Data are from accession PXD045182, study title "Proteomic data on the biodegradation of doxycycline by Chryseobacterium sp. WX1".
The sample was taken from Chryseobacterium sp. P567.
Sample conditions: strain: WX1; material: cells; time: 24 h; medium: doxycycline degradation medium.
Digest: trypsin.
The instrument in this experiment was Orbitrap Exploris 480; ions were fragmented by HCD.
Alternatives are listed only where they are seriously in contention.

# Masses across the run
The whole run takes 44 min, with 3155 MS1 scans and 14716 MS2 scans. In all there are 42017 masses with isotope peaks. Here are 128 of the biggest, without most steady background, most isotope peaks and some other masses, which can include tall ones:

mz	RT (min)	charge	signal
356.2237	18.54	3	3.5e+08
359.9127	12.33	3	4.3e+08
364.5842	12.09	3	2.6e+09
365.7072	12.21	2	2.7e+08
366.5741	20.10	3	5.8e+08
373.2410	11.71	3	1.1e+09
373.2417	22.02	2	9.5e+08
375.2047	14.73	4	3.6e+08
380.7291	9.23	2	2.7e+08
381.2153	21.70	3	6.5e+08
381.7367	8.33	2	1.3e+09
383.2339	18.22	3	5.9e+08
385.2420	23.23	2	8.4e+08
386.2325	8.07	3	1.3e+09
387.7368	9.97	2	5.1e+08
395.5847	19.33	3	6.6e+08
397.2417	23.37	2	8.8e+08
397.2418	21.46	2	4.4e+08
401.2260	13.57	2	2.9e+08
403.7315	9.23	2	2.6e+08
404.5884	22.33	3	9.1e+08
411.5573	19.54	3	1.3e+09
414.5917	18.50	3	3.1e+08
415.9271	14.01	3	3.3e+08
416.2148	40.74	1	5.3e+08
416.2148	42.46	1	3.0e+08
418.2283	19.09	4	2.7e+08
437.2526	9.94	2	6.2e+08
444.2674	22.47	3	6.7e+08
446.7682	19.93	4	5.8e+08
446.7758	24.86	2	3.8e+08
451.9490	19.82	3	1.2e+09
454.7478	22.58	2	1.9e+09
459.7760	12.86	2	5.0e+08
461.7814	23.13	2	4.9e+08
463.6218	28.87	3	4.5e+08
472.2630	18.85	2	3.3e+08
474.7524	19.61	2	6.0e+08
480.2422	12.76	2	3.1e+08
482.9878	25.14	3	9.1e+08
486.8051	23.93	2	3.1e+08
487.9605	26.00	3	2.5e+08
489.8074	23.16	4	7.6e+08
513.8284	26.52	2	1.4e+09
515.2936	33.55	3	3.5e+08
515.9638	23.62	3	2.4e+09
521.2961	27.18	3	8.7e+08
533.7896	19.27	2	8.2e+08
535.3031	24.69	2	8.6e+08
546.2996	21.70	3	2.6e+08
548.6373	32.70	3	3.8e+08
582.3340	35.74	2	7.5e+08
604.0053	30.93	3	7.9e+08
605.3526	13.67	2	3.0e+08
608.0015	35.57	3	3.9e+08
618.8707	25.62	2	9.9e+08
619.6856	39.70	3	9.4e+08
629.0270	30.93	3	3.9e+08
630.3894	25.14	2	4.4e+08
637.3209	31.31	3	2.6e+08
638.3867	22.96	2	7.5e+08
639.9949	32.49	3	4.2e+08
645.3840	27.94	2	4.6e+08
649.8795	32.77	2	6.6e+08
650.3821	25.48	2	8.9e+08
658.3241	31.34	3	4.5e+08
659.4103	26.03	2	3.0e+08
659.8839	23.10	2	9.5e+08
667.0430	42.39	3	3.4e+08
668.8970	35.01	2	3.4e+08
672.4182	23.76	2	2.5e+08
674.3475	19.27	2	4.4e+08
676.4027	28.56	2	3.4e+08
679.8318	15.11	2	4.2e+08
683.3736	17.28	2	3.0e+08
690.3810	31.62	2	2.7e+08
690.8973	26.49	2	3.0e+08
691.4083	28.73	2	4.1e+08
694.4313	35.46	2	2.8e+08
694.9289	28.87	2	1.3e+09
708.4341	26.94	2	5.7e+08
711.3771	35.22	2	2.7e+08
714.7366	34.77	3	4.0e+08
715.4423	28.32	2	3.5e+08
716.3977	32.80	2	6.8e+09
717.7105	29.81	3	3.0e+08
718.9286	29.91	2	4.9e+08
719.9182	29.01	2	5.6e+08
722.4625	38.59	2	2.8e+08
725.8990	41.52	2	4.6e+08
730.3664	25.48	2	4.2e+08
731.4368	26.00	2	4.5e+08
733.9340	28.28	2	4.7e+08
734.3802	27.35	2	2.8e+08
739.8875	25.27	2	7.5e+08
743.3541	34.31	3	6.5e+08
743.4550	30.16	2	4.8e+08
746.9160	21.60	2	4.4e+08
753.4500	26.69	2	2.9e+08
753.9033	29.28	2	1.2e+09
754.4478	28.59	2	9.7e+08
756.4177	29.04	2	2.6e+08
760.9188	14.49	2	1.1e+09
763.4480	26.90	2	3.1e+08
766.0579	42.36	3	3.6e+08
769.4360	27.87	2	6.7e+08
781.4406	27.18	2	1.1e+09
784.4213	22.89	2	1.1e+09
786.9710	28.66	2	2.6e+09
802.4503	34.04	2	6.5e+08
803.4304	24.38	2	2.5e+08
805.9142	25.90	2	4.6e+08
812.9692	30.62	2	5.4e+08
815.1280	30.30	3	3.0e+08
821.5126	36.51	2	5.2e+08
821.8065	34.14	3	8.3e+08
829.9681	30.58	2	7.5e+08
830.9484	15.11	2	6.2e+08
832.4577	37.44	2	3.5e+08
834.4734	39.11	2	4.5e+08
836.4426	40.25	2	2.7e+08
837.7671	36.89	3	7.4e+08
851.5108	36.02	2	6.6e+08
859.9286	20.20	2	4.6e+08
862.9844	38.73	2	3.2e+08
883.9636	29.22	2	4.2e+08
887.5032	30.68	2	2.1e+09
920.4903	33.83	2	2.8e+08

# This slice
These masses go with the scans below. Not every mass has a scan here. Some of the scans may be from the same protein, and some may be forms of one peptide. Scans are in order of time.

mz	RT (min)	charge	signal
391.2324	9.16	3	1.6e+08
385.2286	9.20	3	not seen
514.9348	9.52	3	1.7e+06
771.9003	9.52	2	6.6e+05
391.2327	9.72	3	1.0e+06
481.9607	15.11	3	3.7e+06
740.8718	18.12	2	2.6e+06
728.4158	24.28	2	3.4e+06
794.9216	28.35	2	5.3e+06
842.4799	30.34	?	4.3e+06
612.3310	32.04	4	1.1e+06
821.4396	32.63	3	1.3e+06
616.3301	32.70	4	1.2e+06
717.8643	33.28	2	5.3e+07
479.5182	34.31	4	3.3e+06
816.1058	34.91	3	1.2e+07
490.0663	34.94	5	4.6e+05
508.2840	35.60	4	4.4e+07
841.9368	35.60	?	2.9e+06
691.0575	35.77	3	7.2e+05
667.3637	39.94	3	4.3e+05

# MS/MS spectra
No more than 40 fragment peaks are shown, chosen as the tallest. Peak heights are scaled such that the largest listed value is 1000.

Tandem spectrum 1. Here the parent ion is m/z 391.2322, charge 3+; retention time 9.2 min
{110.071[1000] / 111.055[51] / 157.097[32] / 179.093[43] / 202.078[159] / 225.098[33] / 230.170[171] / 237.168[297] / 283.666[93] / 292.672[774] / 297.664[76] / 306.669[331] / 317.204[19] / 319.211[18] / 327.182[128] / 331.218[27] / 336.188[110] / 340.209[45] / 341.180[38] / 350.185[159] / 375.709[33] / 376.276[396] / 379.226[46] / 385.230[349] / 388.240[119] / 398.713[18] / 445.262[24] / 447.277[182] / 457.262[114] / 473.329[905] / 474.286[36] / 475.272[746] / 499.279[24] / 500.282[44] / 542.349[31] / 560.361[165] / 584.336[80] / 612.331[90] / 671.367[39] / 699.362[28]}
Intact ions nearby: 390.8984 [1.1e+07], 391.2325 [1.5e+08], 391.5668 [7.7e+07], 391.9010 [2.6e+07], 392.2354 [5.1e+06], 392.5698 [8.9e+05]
Hits: {"(tmt)-TGSHSPK(tmt)": 0.99}
From: Alkaline phosphatase family protein (EU348_04510, A0A411DJM1, Chryseobacterium indologenes)
Identified fragments: 110.07 = immonium H | 225.10 = SH internal | 230.17 = whole tag | 237.17 = y2^2 | 297.66 = b4-H2O^2 | 306.67 = b4^2 | 331.22 = b1 | 340.21 = y4-H2O^2 | 341.18 = b5-H2O^2 | 350.19 = b5^2 | 376.28 = y1 | 385.23 = prec-H2O^3 | 388.24 = b2 | 398.71 = b6^2 | 447.28 = a3 | 457.26 = b3-H2O | 473.33 = y2 | 475.27 = b3 | 542.35 = y3-H2O | 560.36 = y3 | 584.34 = a4 | 612.33 = b4 | 671.37 = a5 | 699.36 = b5

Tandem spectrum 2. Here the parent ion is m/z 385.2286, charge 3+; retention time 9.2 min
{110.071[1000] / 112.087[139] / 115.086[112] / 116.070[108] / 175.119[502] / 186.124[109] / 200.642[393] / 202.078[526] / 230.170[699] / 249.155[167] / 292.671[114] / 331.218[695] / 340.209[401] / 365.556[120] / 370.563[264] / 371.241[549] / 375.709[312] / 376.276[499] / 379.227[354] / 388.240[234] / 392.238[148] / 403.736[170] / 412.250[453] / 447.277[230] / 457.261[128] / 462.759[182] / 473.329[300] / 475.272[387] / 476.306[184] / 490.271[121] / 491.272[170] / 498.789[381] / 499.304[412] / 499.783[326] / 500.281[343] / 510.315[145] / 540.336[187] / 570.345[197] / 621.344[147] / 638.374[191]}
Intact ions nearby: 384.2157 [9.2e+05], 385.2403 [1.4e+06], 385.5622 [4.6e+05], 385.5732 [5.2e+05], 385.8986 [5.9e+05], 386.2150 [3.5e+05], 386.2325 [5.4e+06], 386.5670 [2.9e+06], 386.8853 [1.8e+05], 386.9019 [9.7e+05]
Against scan 1, the neutral mass is about 18.01 Da lighter. Recurring here: scan 1's b1, b2, b3, y1 and y2.
Hits: {"(tmt)-TGSHS(-h2o)PK(tmt)": 0.90}
From: Alkaline phosphatase family protein (EU348_04510, A0A411DJM1, Chryseobacterium indologenes)
Identified fragments: 110.07 = immonium H | 230.17 = whole tag | 331.22 = b1 | 340.21 = y4^2 | 376.28 = y1 | 379.23 = prec-H2O^3 | 388.24 = b2 | 447.28 = a3 | 457.26 = b3-H2O | 473.33 = y2 | 475.27 = b3

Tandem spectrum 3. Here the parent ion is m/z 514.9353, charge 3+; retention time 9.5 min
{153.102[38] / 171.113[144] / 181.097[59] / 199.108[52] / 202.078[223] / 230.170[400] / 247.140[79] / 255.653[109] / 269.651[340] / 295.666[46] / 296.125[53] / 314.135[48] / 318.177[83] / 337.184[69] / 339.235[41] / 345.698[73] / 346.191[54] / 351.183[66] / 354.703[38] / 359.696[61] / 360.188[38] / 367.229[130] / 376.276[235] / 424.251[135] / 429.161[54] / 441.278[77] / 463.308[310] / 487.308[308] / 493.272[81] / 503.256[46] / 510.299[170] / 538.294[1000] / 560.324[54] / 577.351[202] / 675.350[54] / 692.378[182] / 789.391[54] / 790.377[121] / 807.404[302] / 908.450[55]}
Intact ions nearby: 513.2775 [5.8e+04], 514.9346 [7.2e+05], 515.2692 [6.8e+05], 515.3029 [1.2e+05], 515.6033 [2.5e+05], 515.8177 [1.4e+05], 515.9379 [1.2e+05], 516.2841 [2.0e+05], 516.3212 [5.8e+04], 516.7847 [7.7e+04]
Hits: {"(tmt)-HGNPTDDNSK(tmt)": 0.99}
From: M23ase beta-sheet core domain-containing protein (EU348_16550, A0A411DQR3, Chryseobacterium indologenes)
Identified fragments: 171.11 = PT-CO internal | 181.10 = PT-H2O internal | 199.11 = PT internal | 230.17 = whole tag | 269.65 = b3^2 | 296.13 = PTD-H2O internal | 314.14 = PTD internal | 318.18 = b4^2 | 339.24 = a1 | 359.70 = b5-H2O^2 | 360.19 = b5-NH3^2 | 367.23 = b1 | 376.28 = y1 | 424.25 = b2 | 429.16 = PTDD internal | 463.31 = y2 | 503.26 = y7^2 | 510.30 = a3 | 538.29 = b3 | 560.32 = y3-NH3 | 577.35 = y3 | 675.35 = y4-NH3 | 692.38 = y4 | 789.39 = y5-H2O | 790.38 = y5-NH3 | 807.40 = y5 | 908.45 = y6

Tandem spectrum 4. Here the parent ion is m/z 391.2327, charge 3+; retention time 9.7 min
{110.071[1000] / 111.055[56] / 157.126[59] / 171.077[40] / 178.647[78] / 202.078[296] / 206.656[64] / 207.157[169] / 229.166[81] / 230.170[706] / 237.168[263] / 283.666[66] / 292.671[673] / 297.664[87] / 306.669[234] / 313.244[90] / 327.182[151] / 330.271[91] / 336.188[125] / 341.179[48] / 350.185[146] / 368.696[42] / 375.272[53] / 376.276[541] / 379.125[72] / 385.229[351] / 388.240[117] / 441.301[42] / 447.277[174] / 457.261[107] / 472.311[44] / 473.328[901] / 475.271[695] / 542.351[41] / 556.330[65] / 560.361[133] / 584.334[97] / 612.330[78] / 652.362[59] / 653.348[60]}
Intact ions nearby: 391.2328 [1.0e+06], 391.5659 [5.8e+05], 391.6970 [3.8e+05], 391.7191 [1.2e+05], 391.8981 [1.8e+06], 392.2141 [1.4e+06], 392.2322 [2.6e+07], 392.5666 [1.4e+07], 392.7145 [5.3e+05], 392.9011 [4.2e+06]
The same precursor as scan 1. Shared peaks include that scan's b3, b4, b4^2, b5^2, y1, y2, y2^2 and y3.
Hits: {"(tmt)-TGSHSPK(tmt)": 0.95}
From: Alkaline phosphatase family protein (EU348_04510, A0A411DJM1, Chryseobacterium indologenes)
Identified fragments: 110.07 = immonium H | 230.17 = whole tag | 237.17 = y2^2 | 297.66 = b4-H2O^2 | 306.67 = b4^2 | 341.18 = b5-H2O^2 | 350.19 = b5^2 | 376.28 = y1 | 385.23 = prec-H2O^3 | 388.24 = b2 | 447.28 = a3 | 457.26 = b3-H2O | 473.33 = y2 | 475.27 = b3 | 542.35 = y3-H2O | 560.36 = y3 | 584.33 = a4 | 612.33 = b4

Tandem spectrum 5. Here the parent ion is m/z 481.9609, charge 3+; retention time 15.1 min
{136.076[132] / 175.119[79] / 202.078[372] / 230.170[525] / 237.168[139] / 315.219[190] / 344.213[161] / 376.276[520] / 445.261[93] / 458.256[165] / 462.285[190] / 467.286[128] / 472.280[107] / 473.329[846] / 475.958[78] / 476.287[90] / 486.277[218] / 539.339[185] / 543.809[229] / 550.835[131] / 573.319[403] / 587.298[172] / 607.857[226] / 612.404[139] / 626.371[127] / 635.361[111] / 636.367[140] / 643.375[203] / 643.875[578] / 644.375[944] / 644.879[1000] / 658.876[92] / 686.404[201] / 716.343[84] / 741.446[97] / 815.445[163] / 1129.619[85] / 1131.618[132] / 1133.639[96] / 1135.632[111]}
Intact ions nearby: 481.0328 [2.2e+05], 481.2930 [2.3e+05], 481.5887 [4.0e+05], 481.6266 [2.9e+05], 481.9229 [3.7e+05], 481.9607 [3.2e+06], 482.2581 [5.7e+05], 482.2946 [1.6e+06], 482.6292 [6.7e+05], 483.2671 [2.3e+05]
Hits: {"(tmt)-NTQLERPK(tmt)": 0.99}
From: Alkaline phosphatase family protein (EU348_04510, A0A411DJM1, Chryseobacterium indologenes)
Identified fragments: 230.17 = whole tag | 237.17 = y2^2 | 315.22 = y3^2 | 344.21 = b1 | 376.28 = y1 | 445.26 = b2 | 473.33 = y2 | 475.96 = prec-H2O^3 | 476.29 = prec-NH3^3 | 486.28 = b6^2 | 550.84 = y7^2 | 573.32 = b3 | 612.40 = y3-NH3 | 686.40 = b4 | 741.45 = y4-NH3 | 815.45 = b5

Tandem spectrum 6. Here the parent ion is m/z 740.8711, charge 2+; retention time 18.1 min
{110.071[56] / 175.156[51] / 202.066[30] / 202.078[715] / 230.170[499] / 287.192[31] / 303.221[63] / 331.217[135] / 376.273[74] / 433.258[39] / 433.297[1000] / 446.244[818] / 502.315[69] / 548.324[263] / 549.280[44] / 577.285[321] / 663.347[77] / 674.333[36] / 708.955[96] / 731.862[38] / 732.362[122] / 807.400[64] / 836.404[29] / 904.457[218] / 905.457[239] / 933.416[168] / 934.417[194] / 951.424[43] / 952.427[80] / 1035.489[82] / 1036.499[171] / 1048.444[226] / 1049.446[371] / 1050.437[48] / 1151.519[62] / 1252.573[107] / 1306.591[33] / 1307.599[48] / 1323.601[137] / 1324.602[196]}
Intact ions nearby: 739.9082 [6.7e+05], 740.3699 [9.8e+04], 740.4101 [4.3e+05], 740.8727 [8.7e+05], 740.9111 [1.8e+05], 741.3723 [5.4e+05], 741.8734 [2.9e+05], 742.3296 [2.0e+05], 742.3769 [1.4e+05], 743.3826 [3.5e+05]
Hits: {"(tmt)-TDMPGSDN(deam)GK(tmt)": 0.99}
From: M23ase beta-sheet core domain-containing protein (EU348_16550, A0A411DQR3, Chryseobacterium indologenes)
Identified fragments: 230.17 = whole tag | 303.22 = a1 | 331.22 = b1 | 376.27 = y1 | 433.30 = y2 | 446.24 = b2 | 548.32 = y3 | 577.29 = b3 | 663.35 = y4 | 674.33 = b4 | 731.86 = prec-H2O^2 | 732.36 = prec-NH3^2 | 807.40 = y6 | 904.46 = y7 | 905.46 = y7 isotope | 933.42 = b7 | 934.42 = b7 isotope | 1035.49 = y8 | 1048.44 = b8

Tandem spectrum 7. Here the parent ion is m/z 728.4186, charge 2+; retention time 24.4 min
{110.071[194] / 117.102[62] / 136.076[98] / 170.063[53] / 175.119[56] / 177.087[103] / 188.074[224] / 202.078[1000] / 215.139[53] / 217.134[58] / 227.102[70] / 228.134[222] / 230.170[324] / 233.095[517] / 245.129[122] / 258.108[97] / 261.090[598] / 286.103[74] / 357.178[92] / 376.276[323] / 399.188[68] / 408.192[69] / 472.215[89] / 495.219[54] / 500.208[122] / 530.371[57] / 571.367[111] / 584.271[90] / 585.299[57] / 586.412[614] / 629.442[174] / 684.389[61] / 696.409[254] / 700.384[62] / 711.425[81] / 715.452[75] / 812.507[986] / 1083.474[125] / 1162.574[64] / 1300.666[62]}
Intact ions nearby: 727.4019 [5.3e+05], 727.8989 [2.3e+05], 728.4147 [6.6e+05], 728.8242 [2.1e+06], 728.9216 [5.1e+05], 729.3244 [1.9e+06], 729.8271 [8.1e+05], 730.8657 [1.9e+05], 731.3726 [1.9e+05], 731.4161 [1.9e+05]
Hits: {"VQESSIPEPIK(tmt)": 0.99}
From: Alkaline phosphatase family protein (EU348_04510, A0A411DJM1, Chryseobacterium indologenes)
Identified fragments: 228.13 = b2 | 230.17 = whole tag | 357.18 = b3 | 376.28 = y1 | 586.41 = y3 | 715.45 = y4 | 812.51 = y5

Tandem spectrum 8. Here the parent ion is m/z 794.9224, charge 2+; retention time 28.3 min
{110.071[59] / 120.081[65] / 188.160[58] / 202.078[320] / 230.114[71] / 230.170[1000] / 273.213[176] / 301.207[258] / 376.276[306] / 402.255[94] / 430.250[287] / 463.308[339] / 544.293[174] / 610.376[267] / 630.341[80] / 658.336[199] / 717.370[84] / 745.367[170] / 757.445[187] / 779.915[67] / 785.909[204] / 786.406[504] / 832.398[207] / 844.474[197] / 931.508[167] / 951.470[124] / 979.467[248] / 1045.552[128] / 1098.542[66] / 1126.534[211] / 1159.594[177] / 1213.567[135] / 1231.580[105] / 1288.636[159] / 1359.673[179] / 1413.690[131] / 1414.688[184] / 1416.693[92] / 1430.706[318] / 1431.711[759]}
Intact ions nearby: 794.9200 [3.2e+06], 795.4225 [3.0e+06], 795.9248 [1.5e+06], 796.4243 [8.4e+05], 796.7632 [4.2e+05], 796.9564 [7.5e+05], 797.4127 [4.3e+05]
Hits: {"(tmt)-AENNSSFFSK(tmt)": 0.99}
From: tRNA(Ile)-lysidine synthase (tilS, A0AAD0YWJ9, Chryseobacterium indologenes)
Identified fragments: 120.08 = immonium F | 230.17 = whole tag | 273.21 = a1 | 301.21 = b1 | 376.28 = y1 | 402.26 = a2 | 430.25 = b2 | 463.31 = y2 | 544.29 = b3 | 610.38 = y3 | 630.34 = a4 | 658.34 = b4 | 717.37 = a5 | 745.37 = b5 | 757.45 = y4 | 785.91 = prec-H2O^2 | 786.41 = prec-NH3^2 | 832.40 = b6 | 844.47 = y5 | 931.51 = y6 | 951.47 = a7 | 979.47 = b7 | 1045.55 = y7 | 1098.54 = a8 | 1126.53 = b8 | 1159.59 = y8 | 1213.57 = b9 | 1288.64 = y9

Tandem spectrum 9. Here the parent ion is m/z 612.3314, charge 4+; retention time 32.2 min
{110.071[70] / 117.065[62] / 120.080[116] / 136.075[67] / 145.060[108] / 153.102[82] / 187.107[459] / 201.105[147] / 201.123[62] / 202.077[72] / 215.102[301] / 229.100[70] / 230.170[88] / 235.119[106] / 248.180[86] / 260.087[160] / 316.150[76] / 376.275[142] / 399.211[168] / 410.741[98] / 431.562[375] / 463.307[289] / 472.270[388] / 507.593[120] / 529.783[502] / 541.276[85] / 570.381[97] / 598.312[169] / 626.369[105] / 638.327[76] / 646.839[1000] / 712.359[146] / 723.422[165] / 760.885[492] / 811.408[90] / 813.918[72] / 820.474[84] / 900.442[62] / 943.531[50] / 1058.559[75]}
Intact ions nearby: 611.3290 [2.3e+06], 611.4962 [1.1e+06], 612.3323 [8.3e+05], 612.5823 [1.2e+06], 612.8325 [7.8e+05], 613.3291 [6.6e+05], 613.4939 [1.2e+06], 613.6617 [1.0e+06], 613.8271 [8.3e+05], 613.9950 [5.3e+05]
Hits: {"(tmt)-SGDIQLISHDSMLPPYSK(tmt)": 0.90}
From: Alkaline phosphatase family protein (EU348_04510, A0A411DJM1, Chryseobacterium indologenes)
Identified fragments: 110.07 = immonium H | 136.08 = immonium Y | 230.17 = whole tag | 376.28 = y1 | 410.74 = y5^2 | 463.31 = y2 | 626.37 = y3 | 723.42 = y4 | 813.92 = b13^2 | 820.47 = y5

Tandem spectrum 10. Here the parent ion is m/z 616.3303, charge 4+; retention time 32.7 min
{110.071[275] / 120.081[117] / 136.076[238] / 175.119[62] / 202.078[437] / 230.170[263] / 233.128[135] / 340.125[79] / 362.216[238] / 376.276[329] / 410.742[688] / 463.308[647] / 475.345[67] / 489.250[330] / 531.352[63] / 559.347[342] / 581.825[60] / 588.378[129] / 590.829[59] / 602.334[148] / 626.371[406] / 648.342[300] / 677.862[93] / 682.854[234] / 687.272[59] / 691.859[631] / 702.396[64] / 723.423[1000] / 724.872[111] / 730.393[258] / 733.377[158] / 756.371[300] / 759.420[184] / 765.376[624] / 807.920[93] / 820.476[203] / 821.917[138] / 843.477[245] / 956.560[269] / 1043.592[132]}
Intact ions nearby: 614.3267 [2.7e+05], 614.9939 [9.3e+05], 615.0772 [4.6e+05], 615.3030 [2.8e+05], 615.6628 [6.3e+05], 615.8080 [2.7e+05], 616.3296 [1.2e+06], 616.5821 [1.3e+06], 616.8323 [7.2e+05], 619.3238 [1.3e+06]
Relative to scan 9, the neutral mass is about 16.00 Da heavier. Recurring here: that scan's y1, y2, y3, y4, y5 and y5^2. Moved by the same mass, divided by the ion's charge: scan 9's b13^2 to 821.92.
Hits: {"(tmt)-SGDIQLISHDSM(ox)LPPYSK(tmt)": 0.99}
From: Alkaline phosphatase family protein (EU348_04510, A0A411DJM1, Chryseobacterium indologenes)
Identified fragments: 110.07 = immonium H | 136.08 = immonium Y | 230.17 = whole tag | 340.13 = SHD internal | 362.22 = y4^2 | 376.28 = y1 | 410.74 = y5^2 | 463.31 = y2 | 489.25 = b3 | 581.83 = b9-H2O^2 | 590.83 = b9^2 | 602.33 = b4 | 626.37 = y3 | 648.34 = b10^2 | 682.85 = b11-H2O^2 | 691.86 = b11^2 | 702.40 = a5 | 723.42 = y4 | 730.39 = b5 | 756.37 = b12-H2O^2 | 765.38 = b12^2 | 820.48 = y5 | 821.92 = b13^2 | 843.48 = b6 | 956.56 = b7 | 1043.59 = b8

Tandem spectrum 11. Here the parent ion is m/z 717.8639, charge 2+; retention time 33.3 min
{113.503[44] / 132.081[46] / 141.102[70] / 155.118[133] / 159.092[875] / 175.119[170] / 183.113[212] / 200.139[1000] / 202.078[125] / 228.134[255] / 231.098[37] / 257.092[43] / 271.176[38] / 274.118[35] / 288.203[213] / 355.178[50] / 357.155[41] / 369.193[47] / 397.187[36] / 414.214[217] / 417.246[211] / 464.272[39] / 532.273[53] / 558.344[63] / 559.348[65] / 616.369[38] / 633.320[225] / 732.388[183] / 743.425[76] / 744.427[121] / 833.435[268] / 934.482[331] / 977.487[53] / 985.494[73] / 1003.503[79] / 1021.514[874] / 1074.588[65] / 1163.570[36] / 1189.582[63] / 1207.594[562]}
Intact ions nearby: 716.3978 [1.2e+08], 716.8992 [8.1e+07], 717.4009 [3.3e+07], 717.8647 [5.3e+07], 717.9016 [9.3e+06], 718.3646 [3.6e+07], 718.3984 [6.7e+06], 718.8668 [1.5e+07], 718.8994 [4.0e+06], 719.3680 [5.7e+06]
Hits: {"NLWSTTVTDELR": 0.99}
From: Alkaline phosphatase family protein (EU348_04510, A0A411DJM1, Chryseobacterium indologenes)
Identified fragments: 159.09 = immonium W | 175.12 = y1 | 200.14 = a2 | 228.13 = b2 | 271.18 = y2-NH3 | 274.12 = WS internal | 288.20 = y2 | 397.19 = b3-NH3 | 414.21 = b3 | 417.25 = y3 | 532.27 = y4 | 633.32 = y5 | 732.39 = y6 | 833.44 = y7 | 934.48 = y8 | 1003.50 = y9-H2O | 1021.51 = y9 | 1189.58 = y10-H2O | 1207.59 = y10

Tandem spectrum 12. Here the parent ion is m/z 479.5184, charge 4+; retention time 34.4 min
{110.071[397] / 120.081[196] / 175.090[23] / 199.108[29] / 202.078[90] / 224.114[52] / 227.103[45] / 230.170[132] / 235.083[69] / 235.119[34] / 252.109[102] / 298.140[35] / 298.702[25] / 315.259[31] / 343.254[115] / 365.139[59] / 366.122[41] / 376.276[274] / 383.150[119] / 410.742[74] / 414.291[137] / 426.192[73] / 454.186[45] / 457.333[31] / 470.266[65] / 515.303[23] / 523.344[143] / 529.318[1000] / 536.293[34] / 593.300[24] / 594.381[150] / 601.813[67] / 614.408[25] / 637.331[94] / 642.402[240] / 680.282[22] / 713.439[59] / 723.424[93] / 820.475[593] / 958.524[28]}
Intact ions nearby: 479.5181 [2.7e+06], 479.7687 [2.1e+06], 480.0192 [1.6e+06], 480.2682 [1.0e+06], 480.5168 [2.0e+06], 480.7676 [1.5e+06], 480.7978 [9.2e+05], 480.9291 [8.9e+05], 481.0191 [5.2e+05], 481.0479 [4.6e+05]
Hits: {"(tmt)-LADLAMNHPEAFK(tmt)": 0.99}
From: Large ribosomal subunit protein bL20 (rplT, A0A1Z3W0L1, Chryseobacterium indologenes)
Identified fragments: 110.07 = immonium H | 120.08 = immonium F | 199.11 = PE-CO internal | 224.11 = NH-CO internal | 227.10 = PE internal | 230.17 = whole tag | 235.12 = HP internal | 252.11 = NH internal | 298.14 = PEA internal | 315.26 = a1 | 343.25 = b1 | 376.28 = y1 | 383.15 = MNH internal | 410.74 = y5^2 | 414.29 = b2 | 454.19 = AMNH internal | 470.27 = y6-H2O^2 | 523.34 = y2 | 529.32 = b3 | 536.29 = y7^2 | 593.30 = y8-NH3^2 | 594.38 = y3 | 601.81 = y8^2 | 614.41 = a4 | 637.33 = y9^2 | 642.40 = b4 | 713.44 = b5 | 723.42 = y4 | 820.48 = y5 | 958.52 = b7

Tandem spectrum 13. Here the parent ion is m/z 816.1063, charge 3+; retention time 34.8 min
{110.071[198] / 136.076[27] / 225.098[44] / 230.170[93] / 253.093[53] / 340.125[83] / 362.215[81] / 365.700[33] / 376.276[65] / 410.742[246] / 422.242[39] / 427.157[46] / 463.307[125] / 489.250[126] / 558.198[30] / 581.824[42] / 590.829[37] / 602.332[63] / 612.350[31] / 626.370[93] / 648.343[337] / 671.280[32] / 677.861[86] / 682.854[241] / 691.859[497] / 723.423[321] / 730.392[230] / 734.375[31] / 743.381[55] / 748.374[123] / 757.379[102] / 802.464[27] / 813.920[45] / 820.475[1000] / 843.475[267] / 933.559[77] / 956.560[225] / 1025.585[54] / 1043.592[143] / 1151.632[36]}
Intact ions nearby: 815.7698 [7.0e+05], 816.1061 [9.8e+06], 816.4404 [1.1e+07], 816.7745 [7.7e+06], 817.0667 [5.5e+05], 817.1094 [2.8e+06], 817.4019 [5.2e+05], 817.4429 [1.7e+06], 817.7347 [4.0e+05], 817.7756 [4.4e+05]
Same neutral mass as scan 9, in a different charge state, but 3 min later. Recurring here: that scan's b13^2, y1, y2, y3, y4, y5 and y5^2.
Hits: {"(tmt)-SGDIQLISHDSMLPPYSK(tmt)": 0.99}
From: Alkaline phosphatase family protein (EU348_04510, A0A411DJM1, Chryseobacterium indologenes)
Identified fragments: 110.07 = immonium H | 136.08 = immonium Y | 225.10 = SH internal | 230.17 = whole tag | 253.09 = HD internal | 340.13 = SHD internal | 362.22 = y4^2 | 376.28 = y1 | 410.74 = y5^2 | 427.16 = SHDS internal | 463.31 = y2 | 489.25 = b3 | 581.82 = b9-H2O^2 | 590.83 = b9^2 | 602.33 = b4 | 626.37 = y3 | 648.34 = b10^2 | 682.85 = b11-H2O^2 | 691.86 = b11^2 | 723.42 = y4 | 730.39 = b5 | 748.37 = b12-H2O^2 | 757.38 = b12^2 | 802.46 = y5-H2O | 813.92 = b13^2 | 820.48 = y5 | 843.48 = b6 | 933.56 = y6 | 956.56 = b7 | 1025.59 = b8-H2O | 1043.59 = b8 | 1151.63 = y8

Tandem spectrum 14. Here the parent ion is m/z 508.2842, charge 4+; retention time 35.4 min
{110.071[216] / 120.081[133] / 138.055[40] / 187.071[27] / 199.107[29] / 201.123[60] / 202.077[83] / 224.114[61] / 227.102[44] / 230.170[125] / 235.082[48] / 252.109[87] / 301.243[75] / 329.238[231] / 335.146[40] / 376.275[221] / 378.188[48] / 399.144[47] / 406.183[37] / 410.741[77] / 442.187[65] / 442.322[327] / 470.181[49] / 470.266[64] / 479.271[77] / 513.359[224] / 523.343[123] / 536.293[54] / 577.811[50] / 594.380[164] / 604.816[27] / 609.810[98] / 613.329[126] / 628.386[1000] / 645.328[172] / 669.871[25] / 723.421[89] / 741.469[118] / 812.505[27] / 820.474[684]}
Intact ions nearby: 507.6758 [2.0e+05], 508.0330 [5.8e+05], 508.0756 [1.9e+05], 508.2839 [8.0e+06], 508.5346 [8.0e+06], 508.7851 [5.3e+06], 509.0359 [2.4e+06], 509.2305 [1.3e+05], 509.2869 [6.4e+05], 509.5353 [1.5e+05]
Relative to scan 12, this peptide measures about 115.06 Da heavier. The peaks in common include that scan's y1, y2, y3, y4, y5, y5^2 and y7^2.
Hits: {"(tmt)-VLADLAM(ox)NHPEAFK(tmt)": 0.99}
From: Large ribosomal subunit protein bL20 (rplT, A0A1Z3W0L1, Chryseobacterium indologenes)
Identified fragments: 110.07 = immonium H | 120.08 = immonium F | 187.07 = AD internal | 199.11 = PE-CO internal | 224.11 = NH-CO internal | 227.10 = PE internal | 230.17 = whole tag | 252.11 = NH internal | 301.24 = a1 | 329.24 = b1 | 376.28 = y1 | 399.14 = M(ox)NH internal | 410.74 = y5^2 | 442.32 = b2 | 470.18 = AM(ox)NH internal | 470.27 = y6-H2O^2 | 479.27 = y6^2 | 513.36 = b3 | 523.34 = y2 | 536.29 = y7^2 | 577.81 = y8-CH4SO^2 | 594.38 = y3 | 609.81 = y8^2 | 613.33 = y9-CH4SO^2 | 628.39 = b4 | 645.33 = y9^2 | 723.42 = y4 | 741.47 = b5 | 812.51 = b6 | 820.47 = y5

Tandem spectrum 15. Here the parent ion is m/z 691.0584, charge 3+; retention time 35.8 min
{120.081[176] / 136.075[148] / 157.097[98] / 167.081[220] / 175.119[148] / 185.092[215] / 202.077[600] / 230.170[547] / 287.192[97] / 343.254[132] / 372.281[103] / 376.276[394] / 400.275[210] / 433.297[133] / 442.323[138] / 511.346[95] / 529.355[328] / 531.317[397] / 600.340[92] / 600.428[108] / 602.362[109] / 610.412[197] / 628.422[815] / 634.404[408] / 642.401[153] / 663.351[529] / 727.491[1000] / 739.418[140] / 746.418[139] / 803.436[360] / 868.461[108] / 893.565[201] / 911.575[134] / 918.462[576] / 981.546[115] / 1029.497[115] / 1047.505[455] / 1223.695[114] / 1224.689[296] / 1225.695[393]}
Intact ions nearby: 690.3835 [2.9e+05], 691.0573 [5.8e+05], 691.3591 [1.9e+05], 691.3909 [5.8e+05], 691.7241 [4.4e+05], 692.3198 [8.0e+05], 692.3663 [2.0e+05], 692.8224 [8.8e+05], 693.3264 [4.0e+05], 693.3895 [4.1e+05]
Hits: {"(tmt)-IVSVVPSIEN(deam)GGSATAIAR": 0.99}
From: Efflux RND transporter periplasmic adaptor subunit (EU348_07725, A0A411DLD6, Chryseobacterium indologenes)
Identified fragments: 157.10 = PS-CO internal | 167.08 = PS-H2O internal | 175.12 = y1 | 185.09 = PS internal | 230.17 = whole tag | 343.25 = b1 | 442.32 = b2 | 511.35 = b3-H2O | 529.36 = b3 | 600.43 = a4 | 602.36 = y6 | 610.41 = b4-H2O | 628.42 = b4 | 727.49 = b5 | 746.42 = y8 | 803.44 = y9 | 893.57 = b7-H2O | 911.58 = b7 | 918.46 = y10 | 1029.50 = y11-H2O | 1047.51 = y11

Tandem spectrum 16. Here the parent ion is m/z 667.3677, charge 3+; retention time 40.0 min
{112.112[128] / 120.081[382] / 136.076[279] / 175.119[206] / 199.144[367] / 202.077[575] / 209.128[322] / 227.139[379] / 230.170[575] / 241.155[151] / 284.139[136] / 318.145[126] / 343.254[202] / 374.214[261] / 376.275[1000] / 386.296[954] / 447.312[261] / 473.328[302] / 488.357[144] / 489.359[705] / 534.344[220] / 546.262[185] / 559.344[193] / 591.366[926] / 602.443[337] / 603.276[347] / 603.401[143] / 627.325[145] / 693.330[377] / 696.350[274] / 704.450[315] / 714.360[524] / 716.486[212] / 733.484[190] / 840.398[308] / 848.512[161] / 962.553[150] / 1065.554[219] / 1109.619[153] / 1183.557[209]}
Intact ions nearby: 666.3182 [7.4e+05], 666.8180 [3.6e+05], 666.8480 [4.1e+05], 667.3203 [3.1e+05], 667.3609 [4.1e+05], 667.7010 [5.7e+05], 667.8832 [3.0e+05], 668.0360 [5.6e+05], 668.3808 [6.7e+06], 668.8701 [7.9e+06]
Hits: {"(tmt)-APDNSPWEGLLGSAK(tmt)": 0.99}
From: Alkaline phosphatase family protein (EU348_04510, A0A411DJM1, Chryseobacterium indologenes)
Identified fragments: 230.17 = whole tag | 376.28 = y1 | 447.31 = y2 | 534.34 = y3 | 591.37 = y4 | 627.33 = b4 | 696.35 = b5-H2O | 704.45 = y5 | 714.36 = b5 | 1183.56 = b9

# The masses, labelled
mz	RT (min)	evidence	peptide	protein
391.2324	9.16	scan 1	(tmt)-TGSHSPK(tmt)	Alkaline phosphatase family protein (A0A411DJM1)
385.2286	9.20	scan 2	(tmt)-TGSHS(-h2o)PK(tmt)	Alkaline phosphatase family protein (A0A411DJM1)
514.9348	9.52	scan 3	(tmt)-HGNPTDDNSK(tmt)	M23ase beta-sheet core domain-containing protein (A0A411DQR3)
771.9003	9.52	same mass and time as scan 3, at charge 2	(tmt)-HGNPTDDNSK(tmt)	M23ase beta-sheet core domain-containing protein (A0A411DQR3)
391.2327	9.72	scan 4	(tmt)-TGSHSPK(tmt)	Alkaline phosphatase family protein (A0A411DJM1)
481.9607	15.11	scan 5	(tmt)-NTQLERPK(tmt)	Alkaline phosphatase family protein (A0A411DJM1)
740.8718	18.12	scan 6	(tmt)-TDMPGSDN(deam)GK(tmt)	M23ase beta-sheet core domain-containing protein (A0A411DQR3)
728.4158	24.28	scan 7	VQESSIPEPIK(tmt)	Alkaline phosphatase family protein (A0A411DJM1)
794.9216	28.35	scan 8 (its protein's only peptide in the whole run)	(tmt)-AENNSSFFSK(tmt)	tilS (rests on one peptide)
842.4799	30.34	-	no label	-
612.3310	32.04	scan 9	(tmt)-SGDIQLISHDSMLPPYSK(tmt)	Alkaline phosphatase family protein (A0A411DJM1)
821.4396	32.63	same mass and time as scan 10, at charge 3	(tmt)-SGDIQLISHDSM(ox)LPPYSK(tmt)	Alkaline phosphatase family protein (A0A411DJM1)
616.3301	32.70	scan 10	(tmt)-SGDIQLISHDSM(ox)LPPYSK(tmt)	Alkaline phosphatase family protein (A0A411DJM1)
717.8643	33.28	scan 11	NLWSTTVTDELR	Alkaline phosphatase family protein (A0A411DJM1)
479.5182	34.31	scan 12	(tmt)-LADLAMNHPEAFK(tmt)	rplT
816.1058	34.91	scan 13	(tmt)-SGDIQLISHDSMLPPYSK(tmt)	Alkaline phosphatase family protein (A0A411DJM1)
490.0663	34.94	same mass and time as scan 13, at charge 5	(tmt)-SGDIQLISHDSMLPPYSK(tmt)	Alkaline phosphatase family protein (A0A411DJM1)
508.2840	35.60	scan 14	(tmt)-VLADLAM(ox)NHPEAFK(tmt)	rplT
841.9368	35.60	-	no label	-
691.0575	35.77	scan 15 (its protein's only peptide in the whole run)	(tmt)-IVSVVPSIEN(deam)GGSATAIAR	Efflux RND transporter periplasmic adaptor subunit (A0A411DLD6) (rests on one peptide)
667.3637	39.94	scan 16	(tmt)-APDNSPWEGLLGSAK(tmt)	Alkaline phosphatase family protein (A0A411DJM1)

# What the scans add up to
- Scans 1, 2, 4, 5, 7, 9, 10, 11, 13 and 16: 6 peptides of Alkaline phosphatase family protein (EU348_04510, A0A411DJM1, Chryseobacterium indologenes). These scans cover residues 25-32, 131-149, 233-247, 444-454 and 466-483 of its 548 residues.
- Scans 3 and 6: 2 peptides of M23ase beta-sheet core domain-containing protein (EU348_16550, A0A411DQR3, Chryseobacterium indologenes). These scans cover residues 520-529 and 730-739 of its 920 residues.
- Scans 12 and 14: 2 peptides of Large ribosomal subunit protein bL20 (rplT, A0A1Z3W0L1, Chryseobacterium indologenes). These scans cover residues 94-107 of its 114 residues.